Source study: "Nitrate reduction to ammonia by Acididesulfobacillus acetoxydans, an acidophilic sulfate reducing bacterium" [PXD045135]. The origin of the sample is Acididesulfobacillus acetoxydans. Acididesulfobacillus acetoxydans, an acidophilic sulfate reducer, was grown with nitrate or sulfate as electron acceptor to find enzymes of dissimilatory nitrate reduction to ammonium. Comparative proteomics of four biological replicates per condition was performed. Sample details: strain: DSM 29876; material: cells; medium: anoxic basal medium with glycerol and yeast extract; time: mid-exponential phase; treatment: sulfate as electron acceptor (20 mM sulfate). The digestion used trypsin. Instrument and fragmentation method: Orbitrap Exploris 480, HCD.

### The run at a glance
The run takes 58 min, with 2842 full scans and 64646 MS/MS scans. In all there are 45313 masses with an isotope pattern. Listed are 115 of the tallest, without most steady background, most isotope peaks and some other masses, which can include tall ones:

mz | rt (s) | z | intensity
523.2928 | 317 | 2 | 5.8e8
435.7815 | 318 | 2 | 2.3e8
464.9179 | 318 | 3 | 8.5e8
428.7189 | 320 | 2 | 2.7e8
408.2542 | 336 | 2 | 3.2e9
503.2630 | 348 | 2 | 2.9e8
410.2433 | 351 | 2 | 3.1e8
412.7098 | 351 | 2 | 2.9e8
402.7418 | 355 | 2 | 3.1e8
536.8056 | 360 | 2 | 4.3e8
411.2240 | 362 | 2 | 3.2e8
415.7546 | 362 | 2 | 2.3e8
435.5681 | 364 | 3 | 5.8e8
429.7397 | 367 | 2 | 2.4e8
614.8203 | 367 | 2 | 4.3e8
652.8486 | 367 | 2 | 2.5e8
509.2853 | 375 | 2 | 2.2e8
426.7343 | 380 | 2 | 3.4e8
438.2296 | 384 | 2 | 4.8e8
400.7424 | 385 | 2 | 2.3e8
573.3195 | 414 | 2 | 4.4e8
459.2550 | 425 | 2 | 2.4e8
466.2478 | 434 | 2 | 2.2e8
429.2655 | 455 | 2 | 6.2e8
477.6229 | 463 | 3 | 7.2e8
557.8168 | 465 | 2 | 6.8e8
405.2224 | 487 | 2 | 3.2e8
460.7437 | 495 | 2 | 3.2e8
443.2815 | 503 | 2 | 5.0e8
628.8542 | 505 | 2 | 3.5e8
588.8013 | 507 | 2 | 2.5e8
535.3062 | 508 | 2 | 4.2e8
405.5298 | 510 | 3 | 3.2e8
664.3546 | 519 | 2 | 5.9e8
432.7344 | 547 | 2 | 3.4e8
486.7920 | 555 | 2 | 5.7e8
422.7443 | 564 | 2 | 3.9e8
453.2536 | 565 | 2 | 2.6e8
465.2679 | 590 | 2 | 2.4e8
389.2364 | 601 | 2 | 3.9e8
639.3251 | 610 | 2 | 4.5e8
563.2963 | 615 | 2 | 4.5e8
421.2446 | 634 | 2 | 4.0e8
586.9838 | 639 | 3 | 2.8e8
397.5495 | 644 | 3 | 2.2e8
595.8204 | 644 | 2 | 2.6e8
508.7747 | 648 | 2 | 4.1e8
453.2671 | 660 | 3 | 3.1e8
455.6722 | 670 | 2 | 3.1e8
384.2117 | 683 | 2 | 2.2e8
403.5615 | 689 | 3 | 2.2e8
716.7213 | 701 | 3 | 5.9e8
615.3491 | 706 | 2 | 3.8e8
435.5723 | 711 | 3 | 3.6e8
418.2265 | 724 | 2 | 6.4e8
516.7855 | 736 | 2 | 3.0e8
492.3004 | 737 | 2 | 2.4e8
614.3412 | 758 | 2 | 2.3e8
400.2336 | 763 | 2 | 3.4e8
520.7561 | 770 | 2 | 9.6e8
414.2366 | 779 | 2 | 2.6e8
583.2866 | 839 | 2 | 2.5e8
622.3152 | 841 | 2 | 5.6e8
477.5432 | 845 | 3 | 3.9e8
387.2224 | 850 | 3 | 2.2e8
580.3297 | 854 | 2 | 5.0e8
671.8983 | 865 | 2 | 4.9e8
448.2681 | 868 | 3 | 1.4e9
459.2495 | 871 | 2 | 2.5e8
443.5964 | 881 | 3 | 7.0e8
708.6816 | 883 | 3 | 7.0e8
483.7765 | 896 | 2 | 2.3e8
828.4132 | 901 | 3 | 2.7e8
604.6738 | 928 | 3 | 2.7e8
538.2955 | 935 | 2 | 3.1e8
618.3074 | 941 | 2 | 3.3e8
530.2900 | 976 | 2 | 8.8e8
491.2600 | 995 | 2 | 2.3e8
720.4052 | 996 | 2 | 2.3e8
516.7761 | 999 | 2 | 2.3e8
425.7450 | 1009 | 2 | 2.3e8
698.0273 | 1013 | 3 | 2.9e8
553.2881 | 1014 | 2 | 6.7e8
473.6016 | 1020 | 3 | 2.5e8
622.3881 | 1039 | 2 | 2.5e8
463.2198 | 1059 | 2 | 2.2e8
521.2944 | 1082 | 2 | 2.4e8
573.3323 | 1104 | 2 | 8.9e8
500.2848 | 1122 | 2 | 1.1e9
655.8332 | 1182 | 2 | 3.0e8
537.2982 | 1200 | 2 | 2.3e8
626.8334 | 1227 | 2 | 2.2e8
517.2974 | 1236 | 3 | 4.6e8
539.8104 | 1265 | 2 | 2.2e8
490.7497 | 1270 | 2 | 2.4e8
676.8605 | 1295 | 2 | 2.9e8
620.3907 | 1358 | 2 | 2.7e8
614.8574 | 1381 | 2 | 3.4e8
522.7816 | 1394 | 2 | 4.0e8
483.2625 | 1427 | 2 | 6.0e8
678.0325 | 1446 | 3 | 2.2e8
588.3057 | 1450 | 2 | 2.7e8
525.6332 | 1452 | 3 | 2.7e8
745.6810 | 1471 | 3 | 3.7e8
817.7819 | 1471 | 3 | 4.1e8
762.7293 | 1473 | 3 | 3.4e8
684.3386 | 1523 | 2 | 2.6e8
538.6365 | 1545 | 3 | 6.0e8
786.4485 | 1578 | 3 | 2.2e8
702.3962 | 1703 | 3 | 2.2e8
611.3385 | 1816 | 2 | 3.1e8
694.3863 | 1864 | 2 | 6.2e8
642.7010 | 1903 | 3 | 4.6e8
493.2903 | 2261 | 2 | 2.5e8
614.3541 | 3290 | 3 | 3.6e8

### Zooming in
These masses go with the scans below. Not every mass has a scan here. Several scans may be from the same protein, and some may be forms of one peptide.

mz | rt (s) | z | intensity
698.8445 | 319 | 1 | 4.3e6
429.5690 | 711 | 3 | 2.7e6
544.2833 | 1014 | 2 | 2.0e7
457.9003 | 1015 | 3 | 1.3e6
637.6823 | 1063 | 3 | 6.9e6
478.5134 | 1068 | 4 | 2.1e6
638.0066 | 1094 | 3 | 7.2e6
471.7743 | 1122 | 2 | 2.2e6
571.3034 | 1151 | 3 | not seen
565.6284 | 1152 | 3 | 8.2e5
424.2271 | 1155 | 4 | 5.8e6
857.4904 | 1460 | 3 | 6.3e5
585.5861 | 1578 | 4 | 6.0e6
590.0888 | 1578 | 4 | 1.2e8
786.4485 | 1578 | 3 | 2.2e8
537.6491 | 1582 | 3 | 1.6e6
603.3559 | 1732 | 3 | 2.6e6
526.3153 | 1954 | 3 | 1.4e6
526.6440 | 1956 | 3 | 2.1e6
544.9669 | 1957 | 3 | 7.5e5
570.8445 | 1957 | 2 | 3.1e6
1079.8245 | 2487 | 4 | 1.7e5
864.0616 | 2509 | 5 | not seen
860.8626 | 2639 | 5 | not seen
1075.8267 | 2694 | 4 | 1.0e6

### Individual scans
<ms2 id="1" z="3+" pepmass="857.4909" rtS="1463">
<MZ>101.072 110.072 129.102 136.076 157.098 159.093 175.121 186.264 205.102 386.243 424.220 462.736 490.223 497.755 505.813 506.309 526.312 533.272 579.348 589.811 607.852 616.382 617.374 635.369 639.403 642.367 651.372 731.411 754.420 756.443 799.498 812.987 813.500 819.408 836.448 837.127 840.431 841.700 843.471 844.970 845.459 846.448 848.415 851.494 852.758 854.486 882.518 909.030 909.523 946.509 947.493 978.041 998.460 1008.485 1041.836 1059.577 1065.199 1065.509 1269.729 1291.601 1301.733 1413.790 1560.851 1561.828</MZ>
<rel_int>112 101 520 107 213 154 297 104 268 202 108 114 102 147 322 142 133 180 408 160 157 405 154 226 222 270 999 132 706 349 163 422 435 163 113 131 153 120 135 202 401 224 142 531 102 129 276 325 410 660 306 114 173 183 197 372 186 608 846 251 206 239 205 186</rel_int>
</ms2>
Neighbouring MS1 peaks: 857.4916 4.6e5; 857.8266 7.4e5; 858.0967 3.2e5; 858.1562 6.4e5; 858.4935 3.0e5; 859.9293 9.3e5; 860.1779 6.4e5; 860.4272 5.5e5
Proposed peptide: GRNVVLDKKFGSPLITNDGVTIAR (secure)
Source protein: Chaperonin GroEL (groEL, A0A8S0XW11)
Identified fragments:
internal-GV-CO 129.102
internal-GV 157.098
y1+ 175.121
b9++ 505.813
b5+ 526.312
b10++ 579.348
b11++ 607.852
y6+ 616.382
y12++ 635.369
b6+ 639.403
b12-H2O++ 642.367
b12++ 651.372
y7+ 731.411
b7+ 754.420
b14++ 756.443
b15++ 812.987
y16-NH3++ 836.448
y16++ 844.970
y8+ 845.459
prec-H2O+++ 851.494
b16-H2O++ 854.486
b8+ 882.518
y17++ 909.030
y9+ 946.509
b18++ 978.041
y10+ 1059.577
y12+ 1269.729
b12+ 1301.733
y14+ 1413.790
y15+ 1560.851

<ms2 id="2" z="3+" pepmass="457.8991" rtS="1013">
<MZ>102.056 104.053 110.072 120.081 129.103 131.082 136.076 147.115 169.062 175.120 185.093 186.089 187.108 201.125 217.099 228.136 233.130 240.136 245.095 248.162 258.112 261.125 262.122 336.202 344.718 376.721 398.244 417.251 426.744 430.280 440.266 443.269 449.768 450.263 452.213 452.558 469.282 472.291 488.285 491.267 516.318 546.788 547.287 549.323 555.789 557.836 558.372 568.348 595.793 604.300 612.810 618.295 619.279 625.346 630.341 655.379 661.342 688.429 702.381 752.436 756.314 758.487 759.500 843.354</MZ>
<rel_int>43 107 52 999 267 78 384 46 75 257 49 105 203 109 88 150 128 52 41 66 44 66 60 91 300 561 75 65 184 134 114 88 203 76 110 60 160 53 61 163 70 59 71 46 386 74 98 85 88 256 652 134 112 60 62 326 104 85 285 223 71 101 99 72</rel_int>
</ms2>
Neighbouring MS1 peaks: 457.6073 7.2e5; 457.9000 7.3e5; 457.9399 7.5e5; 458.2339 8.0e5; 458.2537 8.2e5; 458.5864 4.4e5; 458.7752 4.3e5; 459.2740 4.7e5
Proposed peptide: FNEEARHALER (secure)
Source protein: Chaperonin GroEL (groEL, A0A8S0XW11)
Identified fragments:
imm. E 102.056
imm. H 110.072
imm. F 120.081
y1+ 175.120
b2-NH3+ 245.095
b2+ 262.122
y3+ 417.251
y7++ 426.744
y4+ 488.285
y8++ 491.267
y9-H2O++ 546.788
y9-H2O++ isotope 547.287
y9++ 555.789
y10-NH3++ 604.300
y10++ 612.810
y5+ 625.346

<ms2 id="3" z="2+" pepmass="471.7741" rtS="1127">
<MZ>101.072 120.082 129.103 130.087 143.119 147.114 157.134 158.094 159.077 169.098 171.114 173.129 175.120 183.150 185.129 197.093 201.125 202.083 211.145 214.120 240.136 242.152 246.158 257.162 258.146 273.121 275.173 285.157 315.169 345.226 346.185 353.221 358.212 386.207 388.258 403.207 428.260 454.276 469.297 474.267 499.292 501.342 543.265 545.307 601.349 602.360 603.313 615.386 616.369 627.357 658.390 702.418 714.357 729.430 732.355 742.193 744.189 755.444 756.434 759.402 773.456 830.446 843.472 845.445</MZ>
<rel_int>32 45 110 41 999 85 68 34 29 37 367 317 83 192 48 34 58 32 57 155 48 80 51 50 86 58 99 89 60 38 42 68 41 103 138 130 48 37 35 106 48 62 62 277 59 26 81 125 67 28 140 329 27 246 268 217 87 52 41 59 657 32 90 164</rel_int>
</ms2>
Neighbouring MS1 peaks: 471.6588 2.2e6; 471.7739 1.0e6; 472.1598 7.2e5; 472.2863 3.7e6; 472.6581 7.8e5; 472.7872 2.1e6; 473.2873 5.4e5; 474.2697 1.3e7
Proposed peptide: VNALAEAVR (secure)
Source protein: Chaperonin GroEL (groEL, A0A8S0XW11)
Identified fragments:
y1-NH3+ 158.094
y1+ 175.120
b2-NH3+ 197.093
b2+ 214.120
a3+ 257.162
b3+ 285.157
y3+ 345.226
y4+ 474.267
y5+ 545.307
y6+ 658.390
y7+ 729.430
y8+ 843.472

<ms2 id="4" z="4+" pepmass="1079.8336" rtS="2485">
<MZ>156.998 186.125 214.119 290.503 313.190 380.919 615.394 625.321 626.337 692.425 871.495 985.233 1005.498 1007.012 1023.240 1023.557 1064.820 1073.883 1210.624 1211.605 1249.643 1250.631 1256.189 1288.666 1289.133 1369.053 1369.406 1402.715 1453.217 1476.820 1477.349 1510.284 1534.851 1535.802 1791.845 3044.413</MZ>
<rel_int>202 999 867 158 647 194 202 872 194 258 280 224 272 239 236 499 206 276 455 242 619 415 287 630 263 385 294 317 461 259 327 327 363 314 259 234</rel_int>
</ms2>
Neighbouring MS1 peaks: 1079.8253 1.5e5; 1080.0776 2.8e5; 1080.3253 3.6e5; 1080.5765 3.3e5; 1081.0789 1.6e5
Proposed peptide: NVVLDKKFGSPLITNDGVTIAREIELEDPFENM(ox)GAQLVK (uncertain)
Source protein: Chaperonin GroEL (groEL, A0A8S0XW11), if the peptide is right
Identified fragments:
a2+ 186.125
b2+ 214.119
b3+ 313.190
y6+ 615.394
y11++ 625.321
b16++ 871.495
y9+ 1005.498
b28+++ 1023.240
y11+ 1249.643
y22-H2O++ 1250.631
y25++ 1402.715
y26++ 1453.217
b27++ 1476.820

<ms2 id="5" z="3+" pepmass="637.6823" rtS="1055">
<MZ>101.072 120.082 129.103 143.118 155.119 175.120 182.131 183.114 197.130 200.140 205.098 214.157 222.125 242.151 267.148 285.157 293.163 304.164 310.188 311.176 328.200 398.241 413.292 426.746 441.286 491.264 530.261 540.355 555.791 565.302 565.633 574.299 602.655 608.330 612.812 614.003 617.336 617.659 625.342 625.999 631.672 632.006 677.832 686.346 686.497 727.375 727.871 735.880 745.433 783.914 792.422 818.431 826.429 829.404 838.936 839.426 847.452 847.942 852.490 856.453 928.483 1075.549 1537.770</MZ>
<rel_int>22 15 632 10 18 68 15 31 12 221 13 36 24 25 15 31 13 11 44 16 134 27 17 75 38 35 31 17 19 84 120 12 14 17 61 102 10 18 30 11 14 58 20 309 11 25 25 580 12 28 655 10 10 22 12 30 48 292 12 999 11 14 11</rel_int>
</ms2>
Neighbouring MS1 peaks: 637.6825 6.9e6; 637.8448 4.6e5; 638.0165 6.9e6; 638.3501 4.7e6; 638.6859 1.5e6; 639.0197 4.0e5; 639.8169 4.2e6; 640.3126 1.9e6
Relative to scan 2, this peptide measures about 539.35 Da heavier. The peaks in common include that scan's y1+, y5+, y7++, y8++, y9++ and y10++.
Proposed peptide: AKQIVFNEEARHALER (secure)
Source protein: Chaperonin GroEL (groEL, A0A8S0XW11)
Identified fragments:
imm. Q 101.072
imm. F 120.082
y1+ 175.120
b2-H2O+ 182.131
b2-NH3+ 183.114
b2+ 200.140
internal-QI-CO 214.157
internal-QI 242.151
y2+ 304.164
b3-H2O+ 310.188
b3-NH3+ 311.176
b3+ 328.200
a4+ 413.292
y7++ 426.746
b4+ 441.286
y8++ 491.264
b5+ 540.355
y9++ 555.791
y10++ 612.812
y15+++ 614.003
y5+ 625.342
prec-H2O+++ 631.672
prec-NH3+++ 632.006
y11-NH3++ 677.832
y11++ 686.346
y12++ 735.880
y13-NH3++ 783.914
y13++ 792.422
y14-H2O++ 847.452
y14-NH3++ 847.942
y7+ 852.490
y14++ 856.453
Further peaks fit a co-eluting peptide: KAFVLADPEER, 2+, precursor 637.84. Ions: y4+ 530.261, b7+ 745.433, y7+ 829.404, y8+ 928.483, y9+ 1075.549

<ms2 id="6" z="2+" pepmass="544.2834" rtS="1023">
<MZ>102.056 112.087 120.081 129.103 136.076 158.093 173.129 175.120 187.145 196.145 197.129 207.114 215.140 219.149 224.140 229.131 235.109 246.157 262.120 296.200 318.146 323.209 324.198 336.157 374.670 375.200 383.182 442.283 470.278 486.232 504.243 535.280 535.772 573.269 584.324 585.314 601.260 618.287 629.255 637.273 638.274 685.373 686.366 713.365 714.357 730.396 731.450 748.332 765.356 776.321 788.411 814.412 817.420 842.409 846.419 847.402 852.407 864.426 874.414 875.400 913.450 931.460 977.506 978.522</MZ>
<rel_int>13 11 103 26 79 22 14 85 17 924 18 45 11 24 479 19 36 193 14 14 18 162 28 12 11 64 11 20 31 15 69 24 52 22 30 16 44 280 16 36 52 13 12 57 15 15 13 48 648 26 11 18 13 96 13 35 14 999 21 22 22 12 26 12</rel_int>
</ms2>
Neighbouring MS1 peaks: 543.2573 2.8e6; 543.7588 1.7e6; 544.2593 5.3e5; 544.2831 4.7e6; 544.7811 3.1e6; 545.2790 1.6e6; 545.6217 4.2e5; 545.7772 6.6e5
Proposed peptide: none found

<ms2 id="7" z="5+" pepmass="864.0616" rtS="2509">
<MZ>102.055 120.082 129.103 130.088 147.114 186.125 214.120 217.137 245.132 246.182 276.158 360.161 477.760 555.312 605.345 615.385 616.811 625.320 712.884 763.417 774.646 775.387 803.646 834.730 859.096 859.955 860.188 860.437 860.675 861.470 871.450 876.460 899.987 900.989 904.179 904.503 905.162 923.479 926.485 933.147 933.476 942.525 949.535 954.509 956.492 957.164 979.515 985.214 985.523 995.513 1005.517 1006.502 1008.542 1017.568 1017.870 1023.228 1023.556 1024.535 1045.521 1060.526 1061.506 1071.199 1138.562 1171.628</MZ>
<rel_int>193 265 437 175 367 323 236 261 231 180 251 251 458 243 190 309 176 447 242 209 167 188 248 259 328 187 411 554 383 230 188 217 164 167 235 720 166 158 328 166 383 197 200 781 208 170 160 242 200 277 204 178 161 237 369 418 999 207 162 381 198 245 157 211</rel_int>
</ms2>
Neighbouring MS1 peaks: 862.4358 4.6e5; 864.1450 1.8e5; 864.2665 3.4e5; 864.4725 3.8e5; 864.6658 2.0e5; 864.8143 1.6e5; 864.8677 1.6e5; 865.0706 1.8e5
Proposed peptide: NVVLDKKFGSPLITNDGVTIAREIELEDPFENM(ox)GAQLVK (probable)
Source protein: Chaperonin GroEL (groEL, A0A8S0XW11)
Identified fragments:
imm. E 102.055
imm. F 120.082
y1-H2O+ 129.103
y1-NH3+ 130.088
y1+ 147.114
a2+ 186.125
b2+ 214.120
y2+ 246.182
y6+ 615.385
y11-NH3++ 616.811
y11++ 625.320
y23+++ 859.096
prec-H2O^5 860.437
y8+ 876.460
b17++ 899.987
b25+++ 904.179
b18++ 949.535
y9+ 1005.517
b28+++ 1023.228
b28+++ isotope 1023.556

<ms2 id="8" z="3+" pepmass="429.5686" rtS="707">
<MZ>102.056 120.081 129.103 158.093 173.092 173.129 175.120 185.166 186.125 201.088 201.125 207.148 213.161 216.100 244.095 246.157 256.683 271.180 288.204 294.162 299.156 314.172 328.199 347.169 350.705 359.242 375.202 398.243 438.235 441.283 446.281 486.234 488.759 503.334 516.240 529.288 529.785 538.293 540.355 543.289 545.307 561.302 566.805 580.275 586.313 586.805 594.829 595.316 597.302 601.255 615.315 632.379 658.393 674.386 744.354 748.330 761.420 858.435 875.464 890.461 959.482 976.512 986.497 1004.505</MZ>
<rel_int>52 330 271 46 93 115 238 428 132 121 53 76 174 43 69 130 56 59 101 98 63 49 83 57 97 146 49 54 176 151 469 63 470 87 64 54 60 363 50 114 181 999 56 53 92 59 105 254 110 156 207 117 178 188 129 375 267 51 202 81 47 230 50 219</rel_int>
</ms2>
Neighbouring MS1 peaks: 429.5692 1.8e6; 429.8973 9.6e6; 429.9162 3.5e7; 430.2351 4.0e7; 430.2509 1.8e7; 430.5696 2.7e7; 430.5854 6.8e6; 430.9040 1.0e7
Proposed peptide: AKQIVFNE(-h2o)EAR (outside chance)
Source protein: Chaperonin GroEL (groEL, A0A8S0XW11), if the peptide is right
Identified fragments:
imm. E 102.056
imm. F 120.081
y1-NH3+ 158.093
y1+ 175.120
y2+ 246.157
b3+ 328.199
y3+ 375.202
b4+ 441.283
y4+ 486.234
b5+ 540.355
y8+ 959.482

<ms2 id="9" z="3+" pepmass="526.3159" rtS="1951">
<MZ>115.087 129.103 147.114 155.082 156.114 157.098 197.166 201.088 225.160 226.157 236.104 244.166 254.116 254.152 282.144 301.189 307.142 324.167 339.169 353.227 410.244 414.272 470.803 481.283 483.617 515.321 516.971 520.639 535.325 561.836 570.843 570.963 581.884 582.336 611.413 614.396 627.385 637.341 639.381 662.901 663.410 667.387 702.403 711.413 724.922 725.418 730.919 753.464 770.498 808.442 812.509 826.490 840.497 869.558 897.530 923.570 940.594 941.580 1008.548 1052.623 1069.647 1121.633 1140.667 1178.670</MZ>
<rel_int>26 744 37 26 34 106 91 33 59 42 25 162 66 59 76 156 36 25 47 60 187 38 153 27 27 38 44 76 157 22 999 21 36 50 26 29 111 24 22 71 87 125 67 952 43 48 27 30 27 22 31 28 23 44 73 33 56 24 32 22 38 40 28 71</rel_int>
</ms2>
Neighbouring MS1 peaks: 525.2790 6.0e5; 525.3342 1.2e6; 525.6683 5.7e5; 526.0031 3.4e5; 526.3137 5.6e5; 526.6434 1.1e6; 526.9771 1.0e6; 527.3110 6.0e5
Proposed peptide: no peptide assigned

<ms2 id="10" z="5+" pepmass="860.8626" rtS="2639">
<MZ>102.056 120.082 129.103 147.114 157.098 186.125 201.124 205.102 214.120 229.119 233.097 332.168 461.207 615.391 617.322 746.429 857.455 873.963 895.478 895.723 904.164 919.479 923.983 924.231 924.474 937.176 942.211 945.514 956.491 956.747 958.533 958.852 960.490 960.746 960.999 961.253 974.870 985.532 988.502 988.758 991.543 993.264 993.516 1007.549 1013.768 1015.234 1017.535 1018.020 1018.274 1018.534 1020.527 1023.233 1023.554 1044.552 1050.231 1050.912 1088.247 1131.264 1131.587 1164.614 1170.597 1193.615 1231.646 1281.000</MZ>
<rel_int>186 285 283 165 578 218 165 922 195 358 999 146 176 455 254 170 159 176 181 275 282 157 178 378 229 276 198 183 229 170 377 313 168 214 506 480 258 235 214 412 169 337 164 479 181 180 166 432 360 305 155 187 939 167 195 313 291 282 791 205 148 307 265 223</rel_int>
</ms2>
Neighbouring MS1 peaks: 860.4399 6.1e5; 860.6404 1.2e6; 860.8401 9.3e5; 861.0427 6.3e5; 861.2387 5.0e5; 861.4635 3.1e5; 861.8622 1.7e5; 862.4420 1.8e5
Relative to scan 7, the neutral mass is about 15.99 Da lighter. Recurring here: that scan's b2+, b25+++, b28+++, y1+ and y6+. Shifted by that mass, divided by the ion's charge: that scan's y11++ to 617.322.
Proposed peptide: NVVLDKKFGSPLITNDGVTIAREIELEDPFENMGAQLVK (uncertain)
Source protein: Chaperonin GroEL (groEL, A0A8S0XW11), if the peptide is right
Identified fragments:
imm. E 102.056
imm. F 120.082
y1-H2O+ 129.103
y1+ 147.114
a2+ 186.125
b2+ 214.120
y6+ 615.391
y11++ 617.322
y7+ 746.429
prec-NH3^5 857.455
b25+++ 904.164
b19-NH3++ 991.543
b28+++ 1023.233
y21-NH3++ 1193.615

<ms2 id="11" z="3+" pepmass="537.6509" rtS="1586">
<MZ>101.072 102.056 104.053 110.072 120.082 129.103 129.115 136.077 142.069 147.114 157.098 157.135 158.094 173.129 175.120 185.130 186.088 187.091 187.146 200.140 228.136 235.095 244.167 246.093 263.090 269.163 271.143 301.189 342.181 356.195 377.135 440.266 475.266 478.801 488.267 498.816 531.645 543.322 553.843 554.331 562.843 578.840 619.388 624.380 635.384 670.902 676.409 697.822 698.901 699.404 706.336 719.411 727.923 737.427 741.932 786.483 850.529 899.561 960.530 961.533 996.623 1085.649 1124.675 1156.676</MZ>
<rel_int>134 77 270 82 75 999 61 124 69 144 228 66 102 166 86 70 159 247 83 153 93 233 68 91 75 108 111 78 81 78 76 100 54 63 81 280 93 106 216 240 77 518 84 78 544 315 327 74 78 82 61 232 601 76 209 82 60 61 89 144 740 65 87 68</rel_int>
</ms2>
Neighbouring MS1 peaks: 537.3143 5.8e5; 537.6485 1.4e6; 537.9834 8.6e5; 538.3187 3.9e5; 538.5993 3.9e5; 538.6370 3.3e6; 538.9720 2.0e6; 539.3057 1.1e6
Proposed peptide: no confident match

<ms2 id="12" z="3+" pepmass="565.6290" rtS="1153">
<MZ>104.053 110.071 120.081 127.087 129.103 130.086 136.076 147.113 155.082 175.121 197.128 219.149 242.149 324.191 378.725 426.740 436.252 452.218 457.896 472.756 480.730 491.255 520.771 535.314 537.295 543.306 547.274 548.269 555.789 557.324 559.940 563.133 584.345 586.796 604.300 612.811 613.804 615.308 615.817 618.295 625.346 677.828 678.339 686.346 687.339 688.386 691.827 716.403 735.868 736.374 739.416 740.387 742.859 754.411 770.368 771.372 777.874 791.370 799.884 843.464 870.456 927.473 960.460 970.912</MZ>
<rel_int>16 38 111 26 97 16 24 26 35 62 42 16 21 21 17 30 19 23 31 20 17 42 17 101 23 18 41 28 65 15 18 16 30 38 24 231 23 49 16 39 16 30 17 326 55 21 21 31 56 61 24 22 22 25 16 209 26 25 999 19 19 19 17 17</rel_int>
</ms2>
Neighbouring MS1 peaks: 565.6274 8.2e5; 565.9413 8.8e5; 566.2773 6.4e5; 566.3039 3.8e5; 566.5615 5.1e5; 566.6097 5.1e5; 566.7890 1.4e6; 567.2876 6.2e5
Relative to scan 5, the neutral mass is about 216.16 Da lighter. Shared peaks include that scan's y1+, y5+, y9++, y10++ and y11++. Moved by the same mass: scan 5's b5+ to 324.191 (b3+ here).
Proposed peptide: (pyro)-QIVFNEEARHALER (secure)
Source protein: Chaperonin GroEL (groEL, A0A8S0XW11)
Identified fragments:
imm. H 110.071
imm. F 120.081
y1+ 175.121
a2+ 197.128
b3+ 324.191
y11+++ 457.896
y9-NH3++ 547.274
y9++ 555.789
b10++ 604.300
y10++ 612.811
y5+ 625.346
y11-NH3++ 677.828
y11++ 686.346

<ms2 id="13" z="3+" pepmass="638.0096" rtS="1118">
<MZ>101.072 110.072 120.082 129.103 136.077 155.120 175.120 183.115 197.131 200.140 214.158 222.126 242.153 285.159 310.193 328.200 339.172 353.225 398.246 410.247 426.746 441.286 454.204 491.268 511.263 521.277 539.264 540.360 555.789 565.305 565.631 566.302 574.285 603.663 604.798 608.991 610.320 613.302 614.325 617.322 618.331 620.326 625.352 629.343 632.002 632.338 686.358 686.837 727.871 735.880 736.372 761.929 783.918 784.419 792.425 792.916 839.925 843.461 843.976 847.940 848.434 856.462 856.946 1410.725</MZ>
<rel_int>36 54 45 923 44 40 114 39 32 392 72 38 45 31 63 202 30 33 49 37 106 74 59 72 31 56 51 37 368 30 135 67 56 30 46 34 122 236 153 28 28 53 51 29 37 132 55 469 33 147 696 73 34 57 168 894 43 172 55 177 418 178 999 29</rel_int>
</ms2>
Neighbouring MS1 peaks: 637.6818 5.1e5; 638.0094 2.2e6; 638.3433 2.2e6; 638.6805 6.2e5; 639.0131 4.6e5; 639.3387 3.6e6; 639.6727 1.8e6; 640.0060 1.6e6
Relative to scan 5, the neutral mass is about 0.98 Da heavier. The peaks in common include that scan's b2+, b3+, b4+, y1+, y7++, y8++ and y9++. Shifted by that mass, divided by the ion's charge: scan 5's y10++ to 613.302, y11++ to 686.837, y12++ to 736.372, y13++ to 792.916, y14++ to 856.946.
Proposed peptide: AKQIVFN(deam)EEARHALER (secure)
Source protein: Chaperonin GroEL (groEL, A0A8S0XW11)
Identified fragments:
imm. Q 101.072
imm. H 110.072
imm. F 120.082
y1+ 175.120
b2-NH3+ 183.115
b2+ 200.140
internal-QI-CO 214.158
internal-QI 242.153
b3-H2O+ 310.193
b3+ 328.200
y7++ 426.746
b4+ 441.286
y8++ 491.268
y9++ 555.789
y10++ 613.302
prec-H2O+++ 632.002
prec-NH3+++ 632.338
y11++ 686.837
y12++ 736.372
y13++ 792.916
y14-H2O++ 847.940
y14-NH3++ 848.434
y14++ 856.946

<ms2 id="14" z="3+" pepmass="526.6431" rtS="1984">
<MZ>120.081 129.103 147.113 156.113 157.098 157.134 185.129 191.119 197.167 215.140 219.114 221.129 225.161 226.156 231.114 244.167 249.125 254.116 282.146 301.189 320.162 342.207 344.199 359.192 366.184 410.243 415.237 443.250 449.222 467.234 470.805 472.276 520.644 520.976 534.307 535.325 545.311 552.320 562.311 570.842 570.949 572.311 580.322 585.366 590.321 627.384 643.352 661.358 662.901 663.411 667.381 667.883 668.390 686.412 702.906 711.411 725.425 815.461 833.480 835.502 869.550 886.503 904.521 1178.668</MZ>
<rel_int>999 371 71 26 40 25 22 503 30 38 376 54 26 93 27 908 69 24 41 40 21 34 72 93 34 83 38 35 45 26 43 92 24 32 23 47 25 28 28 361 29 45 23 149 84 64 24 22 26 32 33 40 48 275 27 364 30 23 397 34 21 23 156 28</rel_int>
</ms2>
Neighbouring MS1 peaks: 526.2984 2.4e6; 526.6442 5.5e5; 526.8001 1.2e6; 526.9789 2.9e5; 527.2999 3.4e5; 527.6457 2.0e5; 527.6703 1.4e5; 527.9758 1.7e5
Proposed peptide: GVN(-nh3)ALAEAVRVTLGPK (probable)
Source protein: Chaperonin GroEL (groEL, A0A8S0XW11)
Identified fragments:
a2+ 129.103
y1+ 147.113
b2+ 157.098
y2-H2O+ 226.156
y2+ 244.167
b3+ 254.116
internal-N(-nh3)AL 282.146
y3+ 301.189
y9++ 470.805
y10++ 535.325
y11++ 570.842
y12++ 627.384
y13++ 662.901
b14++ 667.883
b14++ isotope 668.390
y14-NH3++ 702.906
y14++ 711.411

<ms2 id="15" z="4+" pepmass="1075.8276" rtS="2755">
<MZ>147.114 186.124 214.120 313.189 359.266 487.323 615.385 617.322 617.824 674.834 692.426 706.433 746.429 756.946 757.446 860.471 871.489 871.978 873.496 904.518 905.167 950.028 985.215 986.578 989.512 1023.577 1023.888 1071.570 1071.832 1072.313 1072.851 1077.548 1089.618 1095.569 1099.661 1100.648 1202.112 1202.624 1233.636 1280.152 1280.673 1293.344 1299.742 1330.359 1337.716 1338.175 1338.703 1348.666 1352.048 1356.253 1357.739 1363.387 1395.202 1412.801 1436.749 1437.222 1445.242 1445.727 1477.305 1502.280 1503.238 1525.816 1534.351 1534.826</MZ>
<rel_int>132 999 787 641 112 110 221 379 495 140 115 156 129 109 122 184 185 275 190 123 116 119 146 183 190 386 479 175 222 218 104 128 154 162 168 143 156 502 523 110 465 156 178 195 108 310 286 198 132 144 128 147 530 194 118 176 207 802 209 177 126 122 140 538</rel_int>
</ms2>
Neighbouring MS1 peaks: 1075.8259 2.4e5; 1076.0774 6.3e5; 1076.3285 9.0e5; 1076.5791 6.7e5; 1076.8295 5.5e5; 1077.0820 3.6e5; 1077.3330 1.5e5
Relative to scan 7, this peptide measures about 15.99 Da lighter. Recurring here: that scan's b2+, y1+ and y6+. Shifted by that mass, divided by the ion's charge: that scan's y8+ to 860.471, y9+ to 989.512, y11++ to 617.322.
Proposed peptide: NVVLDKKFGSPLITNDGVTIAREIELEDPFENMGAQLVK (probable)
Source protein: Chaperonin GroEL (groEL, A0A8S0XW11)
Identified fragments:
y1+ 147.114
a2+ 186.124
b2+ 214.120
b3+ 313.189
y3+ 359.266
y4+ 487.323
y6+ 615.385
y11++ 617.322
y11++ isotope 617.824
y12++ 674.834
y7+ 746.429
b14++ 756.946
b14++ isotope 757.446
y8+ 860.471
b16++ 871.489
y9+ 989.512
y29+++ 1071.570
y21++ 1202.112
y11+ 1233.636
y23++ 1280.152
y12+ 1348.666
y26++ 1445.242
b28-NH3++ 1525.816

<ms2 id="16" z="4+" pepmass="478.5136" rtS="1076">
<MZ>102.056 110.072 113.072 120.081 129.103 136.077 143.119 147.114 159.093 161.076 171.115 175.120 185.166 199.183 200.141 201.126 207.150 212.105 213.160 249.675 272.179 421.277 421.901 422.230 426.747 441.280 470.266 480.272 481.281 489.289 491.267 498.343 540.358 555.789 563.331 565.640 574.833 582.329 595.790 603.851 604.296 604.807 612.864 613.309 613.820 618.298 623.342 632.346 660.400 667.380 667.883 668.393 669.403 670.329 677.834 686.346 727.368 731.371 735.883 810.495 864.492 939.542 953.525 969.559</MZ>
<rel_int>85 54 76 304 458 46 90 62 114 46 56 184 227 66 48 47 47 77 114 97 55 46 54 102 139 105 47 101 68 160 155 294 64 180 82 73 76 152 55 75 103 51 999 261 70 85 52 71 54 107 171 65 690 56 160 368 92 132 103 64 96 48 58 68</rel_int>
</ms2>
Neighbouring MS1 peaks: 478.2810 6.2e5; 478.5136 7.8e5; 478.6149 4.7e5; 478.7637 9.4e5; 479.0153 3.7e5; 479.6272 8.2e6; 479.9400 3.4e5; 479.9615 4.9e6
Same neutral mass as scan 5, at another charge and at about the same time. Recurring here: that scan's b4+, b5+, y1+, y7++, y8++, y9++, y11++ and y12++.
Proposed peptide: AKQIVFNEEARHALER (probable)
Source protein: Chaperonin GroEL (groEL, A0A8S0XW11)
Identified fragments:
imm. E 102.056
imm. H 110.072
imm. F 120.081
y1+ 175.120
b2+ 200.141
y7++ 426.747
b4+ 441.280
y8++ 491.267
b5+ 540.358
y9++ 555.789
y10-NH3++ 604.296
b6-H2O+ 669.403
y11-NH3++ 677.834
y11++ 686.346
y12-NH3++ 727.368
y12++ 735.883

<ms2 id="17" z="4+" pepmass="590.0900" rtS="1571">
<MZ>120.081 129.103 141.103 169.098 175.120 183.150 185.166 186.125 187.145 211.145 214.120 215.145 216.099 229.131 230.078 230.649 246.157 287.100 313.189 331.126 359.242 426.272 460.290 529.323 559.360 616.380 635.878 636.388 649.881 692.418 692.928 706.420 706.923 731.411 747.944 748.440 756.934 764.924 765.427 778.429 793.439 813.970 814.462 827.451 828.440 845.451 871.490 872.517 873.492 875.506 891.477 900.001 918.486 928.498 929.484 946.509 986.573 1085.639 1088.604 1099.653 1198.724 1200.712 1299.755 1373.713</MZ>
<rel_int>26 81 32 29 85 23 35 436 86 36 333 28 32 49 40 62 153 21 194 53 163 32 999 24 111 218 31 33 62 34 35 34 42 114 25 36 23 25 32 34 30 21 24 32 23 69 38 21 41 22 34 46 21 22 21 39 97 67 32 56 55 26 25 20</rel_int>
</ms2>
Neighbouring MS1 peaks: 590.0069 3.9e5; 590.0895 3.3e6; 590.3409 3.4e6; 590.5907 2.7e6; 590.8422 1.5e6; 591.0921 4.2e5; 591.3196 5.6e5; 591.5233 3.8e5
Relative to scan 1, this peptide measures about 213.12 Da lighter. Shared peaks include scan 1's y1+, y6+, y7+, y8+ and y9+. Shifted by that mass, divided by the ion's charge: that scan's b5+ to 313.189 (b3+ here), b6+ to 426.272 (b4+ here), b12+ to 1088.604 (b10+ here), b14++ to 649.881 (b12++ here), b15++ to 706.420 (b13++ here).
Proposed peptide: NVVLDKKFGSPLITNDGVTIAR (secure)
Source protein: Chaperonin GroEL (groEL, A0A8S0XW11)
Identified fragments:
imm. F 120.081
y1+ 175.120
internal-PL-CO 183.150
a2+ 186.125
internal-PL 211.145
b2+ 214.120
internal-TN 216.099
y2-NH3+ 229.131
internal-ND 230.078
y4++ 230.649
y2+ 246.157
internal-NDG 287.100
b3+ 313.189
internal-TND 331.126
y3+ 359.242
b4+ 426.272
y4+ 460.290
y5+ 559.360
y6+ 616.380
b12++ 649.881
b13++ 706.420
b13++ isotope 706.923
y7+ 731.411
b14-H2O++ 747.944
y21+++ 748.440
b15++ 813.970
y8+ 845.451
b16++ 871.490
b17-NH3++ 891.477
b17++ 900.001
y9-H2O+ 928.498
y9-NH3+ 929.484
y9+ 946.509
b10+ 1088.604

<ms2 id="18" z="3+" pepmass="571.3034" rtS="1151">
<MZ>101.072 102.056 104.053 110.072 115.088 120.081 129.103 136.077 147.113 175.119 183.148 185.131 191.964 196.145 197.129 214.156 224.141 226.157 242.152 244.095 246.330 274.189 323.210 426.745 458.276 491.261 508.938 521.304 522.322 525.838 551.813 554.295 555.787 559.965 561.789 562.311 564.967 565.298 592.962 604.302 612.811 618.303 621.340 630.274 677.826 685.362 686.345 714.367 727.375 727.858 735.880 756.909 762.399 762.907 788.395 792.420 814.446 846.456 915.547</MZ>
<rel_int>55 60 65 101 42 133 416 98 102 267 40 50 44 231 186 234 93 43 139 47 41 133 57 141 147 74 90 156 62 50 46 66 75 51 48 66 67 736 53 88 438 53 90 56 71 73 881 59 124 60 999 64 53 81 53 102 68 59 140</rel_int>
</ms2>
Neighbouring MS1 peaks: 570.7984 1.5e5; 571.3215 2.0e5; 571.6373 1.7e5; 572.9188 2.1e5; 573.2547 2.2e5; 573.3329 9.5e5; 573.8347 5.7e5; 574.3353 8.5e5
Against scan 12, this peptide measures about 17.02 Da heavier. Recurring here: that scan's y1+, y9++ and y11++. Shifted by that mass, divided by the ion's charge: that scan's b10++ to 612.811.
Proposed peptide: QIVFNEEARHALER (secure)
Source protein: Chaperonin GroEL (groEL, A0A8S0XW11)
Identified fragments:
a1+ 101.072
imm. E 102.056
imm. H 110.072
imm. F 120.081
y1+ 175.119
internal-AL 185.131
a2+ 214.156
b2-H2O+ 224.141
b2+ 242.152
internal-NE 244.095
b3-H2O+ 323.210
y7++ 426.745
y8++ 491.261
y9++ 555.787
prec-H2O+++ 565.298
b10-NH3++ 604.302
b10++ 612.811
y11-NH3++ 677.826
y11++ 686.345
y12++ 735.880
y13++ 792.420

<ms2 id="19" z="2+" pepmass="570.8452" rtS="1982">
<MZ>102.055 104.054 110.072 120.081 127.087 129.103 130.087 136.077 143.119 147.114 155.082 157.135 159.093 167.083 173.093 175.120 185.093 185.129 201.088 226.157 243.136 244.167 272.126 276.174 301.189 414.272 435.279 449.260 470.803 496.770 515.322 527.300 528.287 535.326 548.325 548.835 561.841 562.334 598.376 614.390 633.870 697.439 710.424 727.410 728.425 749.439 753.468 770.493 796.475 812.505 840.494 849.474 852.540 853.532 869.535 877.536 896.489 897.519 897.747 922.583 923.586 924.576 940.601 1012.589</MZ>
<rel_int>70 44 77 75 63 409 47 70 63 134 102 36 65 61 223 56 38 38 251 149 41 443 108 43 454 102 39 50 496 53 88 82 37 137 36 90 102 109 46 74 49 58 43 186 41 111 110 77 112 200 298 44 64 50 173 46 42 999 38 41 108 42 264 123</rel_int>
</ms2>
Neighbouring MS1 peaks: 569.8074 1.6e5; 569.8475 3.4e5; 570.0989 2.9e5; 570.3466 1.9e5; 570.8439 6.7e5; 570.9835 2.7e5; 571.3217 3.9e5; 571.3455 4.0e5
Relative to scan 14, the neutral mass is about 437.23 Da lighter. The two peak together, so the shorter may have broken off the longer in the ion source. The peaks in common include scan 14's y1+, y2+, y3+, y9++ and y10++. Moved by the same mass, divided by the ion's charge: that scan's b14++ to 449.260 (b9++ here).
Proposed peptide: AEAVRVTLGPK (secure)
Source protein: Chaperonin GroEL (groEL, A0A8S0XW11)
Identified fragments:
imm. E 102.055
internal-GP-CO 127.087
y1-H2O+ 129.103
y1-NH3+ 130.087
y1+ 147.114
internal-GP 155.082
a2+ 173.093
b2+ 201.088
y2-H2O+ 226.157
y2+ 244.167
b3+ 272.126
y3+ 301.189
y4+ 414.272
y8++ 435.279
b9++ 449.260
y9++ 470.803
y5+ 515.322
b5+ 527.300
y10++ 535.326
prec-H2O++ 561.841
prec-NH3++ 562.334
y6+ 614.390
b7+ 727.410
y7-NH3+ 753.468
y7+ 770.493
a8+ 812.505
b8+ 840.494
y8-NH3+ 852.540
b9+ 897.519
y9-H2O+ 922.583
y9+ 940.601

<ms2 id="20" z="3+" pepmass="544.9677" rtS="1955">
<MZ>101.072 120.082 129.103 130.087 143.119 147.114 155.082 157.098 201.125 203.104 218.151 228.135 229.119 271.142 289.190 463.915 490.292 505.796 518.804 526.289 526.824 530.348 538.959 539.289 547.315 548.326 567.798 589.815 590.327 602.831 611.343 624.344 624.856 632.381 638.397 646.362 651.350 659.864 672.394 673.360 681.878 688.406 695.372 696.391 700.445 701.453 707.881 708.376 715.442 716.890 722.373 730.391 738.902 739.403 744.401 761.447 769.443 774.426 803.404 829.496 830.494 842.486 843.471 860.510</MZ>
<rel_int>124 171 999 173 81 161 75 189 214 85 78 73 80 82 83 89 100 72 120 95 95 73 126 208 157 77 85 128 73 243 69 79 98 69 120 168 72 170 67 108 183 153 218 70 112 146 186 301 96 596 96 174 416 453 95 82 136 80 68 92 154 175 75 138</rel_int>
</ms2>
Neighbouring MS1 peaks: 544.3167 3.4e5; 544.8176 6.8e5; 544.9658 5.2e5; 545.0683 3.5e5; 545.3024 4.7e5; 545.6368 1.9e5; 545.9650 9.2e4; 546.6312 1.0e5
Proposed peptide: GVNALAEAVRVTLGPK with a calcium ion in place of two protons (+37.947 Da) (unlocalised) (uncertain)
Source protein: Chaperonin GroEL (groEL, A0A8S0XW11), if the peptide is right
Identified fragments:
a2+ 129.103
y1-NH3+ 130.087
y1+ 147.114
b2+ 157.098
b3+ 271.142
prec-H2O+++ 538.959
prec-NH3+++ 539.289
y11++ 589.815
y12++ 646.362
y13-NH3++ 673.360
y13++ 681.878
b14++ 695.372
y14-NH3++ 730.391
y14++ 738.902
y14++ isotope 739.403

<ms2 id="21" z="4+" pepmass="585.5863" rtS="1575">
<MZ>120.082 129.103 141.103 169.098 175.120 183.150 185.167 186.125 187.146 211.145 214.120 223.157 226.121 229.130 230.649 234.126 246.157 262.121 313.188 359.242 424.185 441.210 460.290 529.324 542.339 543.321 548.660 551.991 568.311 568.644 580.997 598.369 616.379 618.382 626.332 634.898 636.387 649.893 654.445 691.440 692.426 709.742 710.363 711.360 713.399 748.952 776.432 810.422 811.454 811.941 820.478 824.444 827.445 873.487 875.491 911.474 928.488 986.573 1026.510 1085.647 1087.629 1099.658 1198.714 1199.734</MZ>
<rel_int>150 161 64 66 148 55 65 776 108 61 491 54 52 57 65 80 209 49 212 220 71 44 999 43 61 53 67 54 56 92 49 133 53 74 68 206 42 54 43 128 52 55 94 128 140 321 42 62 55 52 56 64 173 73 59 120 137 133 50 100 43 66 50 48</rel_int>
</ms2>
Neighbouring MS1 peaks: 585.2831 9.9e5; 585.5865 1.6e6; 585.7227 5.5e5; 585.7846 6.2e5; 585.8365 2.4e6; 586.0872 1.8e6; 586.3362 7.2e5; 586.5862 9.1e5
Proposed peptide: NVVLDKKFGSPLITND(-h2o)GVTIAR (outside chance)
Source protein: Chaperonin GroEL (groEL, A0A8S0XW11), if the peptide is right
Identified fragments:
imm. F 120.082
y1+ 175.120
internal-PL-CO 183.150
a2+ 186.125
internal-PL 211.145
b2+ 214.120
y2-NH3+ 229.130
y4++ 230.649
y2+ 246.157
b3+ 313.188
y3+ 359.242
y4+ 460.290
y6-H2O+ 598.369
y6+ 616.379
y7+ 713.399
y8-NH3+ 810.422
y8+ 827.445
y9+ 928.488

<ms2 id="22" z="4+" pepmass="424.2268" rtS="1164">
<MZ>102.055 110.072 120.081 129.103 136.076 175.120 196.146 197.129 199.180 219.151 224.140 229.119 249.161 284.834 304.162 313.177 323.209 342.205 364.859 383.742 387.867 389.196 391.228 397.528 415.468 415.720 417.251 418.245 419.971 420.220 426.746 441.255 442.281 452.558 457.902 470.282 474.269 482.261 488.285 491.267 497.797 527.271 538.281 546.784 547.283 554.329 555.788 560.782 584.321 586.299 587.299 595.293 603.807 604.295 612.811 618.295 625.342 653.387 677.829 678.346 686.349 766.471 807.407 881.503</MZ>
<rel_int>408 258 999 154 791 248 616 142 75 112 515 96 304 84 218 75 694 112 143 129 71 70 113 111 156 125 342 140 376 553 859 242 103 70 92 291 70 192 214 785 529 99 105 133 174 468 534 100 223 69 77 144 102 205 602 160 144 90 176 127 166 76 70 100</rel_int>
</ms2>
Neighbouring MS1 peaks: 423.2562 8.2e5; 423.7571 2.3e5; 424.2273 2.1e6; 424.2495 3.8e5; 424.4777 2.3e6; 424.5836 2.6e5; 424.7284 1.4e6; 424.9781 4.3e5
Proposed peptide: no confident match

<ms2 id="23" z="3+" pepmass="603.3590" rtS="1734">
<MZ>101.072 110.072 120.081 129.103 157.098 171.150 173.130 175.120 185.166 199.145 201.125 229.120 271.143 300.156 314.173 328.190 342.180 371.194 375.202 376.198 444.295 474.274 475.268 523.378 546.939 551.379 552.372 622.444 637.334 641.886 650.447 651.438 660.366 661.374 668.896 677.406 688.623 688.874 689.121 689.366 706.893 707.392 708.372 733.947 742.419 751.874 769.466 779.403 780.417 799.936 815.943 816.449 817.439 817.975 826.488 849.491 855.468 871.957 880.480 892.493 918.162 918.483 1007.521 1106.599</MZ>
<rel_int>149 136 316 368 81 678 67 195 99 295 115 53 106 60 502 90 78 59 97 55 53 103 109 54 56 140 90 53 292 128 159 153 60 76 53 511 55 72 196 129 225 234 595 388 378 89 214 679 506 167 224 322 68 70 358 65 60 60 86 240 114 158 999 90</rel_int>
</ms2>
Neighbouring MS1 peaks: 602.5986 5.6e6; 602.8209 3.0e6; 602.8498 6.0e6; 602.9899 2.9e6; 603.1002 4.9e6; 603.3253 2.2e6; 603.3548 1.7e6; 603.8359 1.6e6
Proposed peptide: GVNALAEAVRVTLGPKGR (probable)
Source protein: Chaperonin GroEL (groEL, A0A8S0XW11)
Identified fragments:
a2+ 129.103
b2+ 157.098
y1+ 175.120
b3+ 271.143
internal-EAV 300.156
internal-LAE 314.173
b4+ 342.180
internal-AEAV 371.194
b7-H2O+ 637.334
y12++ 641.886
y13-NH3++ 668.896
y13++ 677.406
b8-H2O+ 708.372
y14++ 733.947
y15++ 769.466
y16-NH3++ 817.975
y16++ 826.488

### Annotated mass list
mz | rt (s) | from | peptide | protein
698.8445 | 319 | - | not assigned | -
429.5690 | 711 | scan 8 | AKQIVFNE(-h2o)EAR (only a guess) | groEL, if the peptide is right
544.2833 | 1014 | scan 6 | not assigned | -
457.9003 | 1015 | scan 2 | FNEEARHALER | groEL
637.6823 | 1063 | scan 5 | AKQIVFNEEARHALER | groEL
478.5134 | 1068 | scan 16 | AKQIVFNEEARHALER | groEL
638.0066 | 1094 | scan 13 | AKQIVFN(deam)EEARHALER | groEL
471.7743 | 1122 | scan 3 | VNALAEAVR | groEL
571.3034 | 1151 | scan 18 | QIVFNEEARHALER | groEL
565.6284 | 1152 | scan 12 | (pyro)-QIVFNEEARHALER | groEL
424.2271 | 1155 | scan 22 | not assigned | -
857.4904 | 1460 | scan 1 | GRNVVLDKKFGSPLITNDGVTIAR | groEL
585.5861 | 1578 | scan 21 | NVVLDKKFGSPLITND(-h2o)GVTIAR (only a guess) | groEL, if the peptide is right
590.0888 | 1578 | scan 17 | NVVLDKKFGSPLITNDGVTIAR | groEL
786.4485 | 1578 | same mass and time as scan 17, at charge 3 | NVVLDKKFGSPLITNDGVTIAR | groEL
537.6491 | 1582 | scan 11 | not assigned | -
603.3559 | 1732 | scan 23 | GVNALAEAVRVTLGPKGR | groEL
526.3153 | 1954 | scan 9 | not assigned | -
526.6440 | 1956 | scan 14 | GVN(-nh3)ALAEAVRVTLGPK | groEL
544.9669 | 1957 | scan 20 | GVNALAEAVRVTLGPK with a calcium ion in place of two protons (+37.947 Da); the site is not settled (only a guess) | groEL, if the peptide is right
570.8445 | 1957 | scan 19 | AEAVRVTLGPK | groEL
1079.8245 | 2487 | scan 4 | NVVLDKKFGSPLITNDGVTIAREIELEDPFENM(ox)GAQLVK (uncertain) | groEL, if the peptide is right
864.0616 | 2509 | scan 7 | NVVLDKKFGSPLITNDGVTIAREIELEDPFENM(ox)GAQLVK | groEL
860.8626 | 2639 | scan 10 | NVVLDKKFGSPLITNDGVTIAREIELEDPFENMGAQLVK (uncertain) | groEL, if the peptide is right
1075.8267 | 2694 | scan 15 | NVVLDKKFGSPLITNDGVTIAREIELEDPFENMGAQLVK | groEL

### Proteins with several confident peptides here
- Scans 1, 2, 3, 5, 7, 12, 13, 14, 15, 16, 17, 18, 19 and 23: 10 peptides of Chaperonin GroEL (groEL, A0A8S0XW11). These scans cover residues 2-74 of its 546 residues. Scans 4, 8, 10, 20 and 21 may belong here too.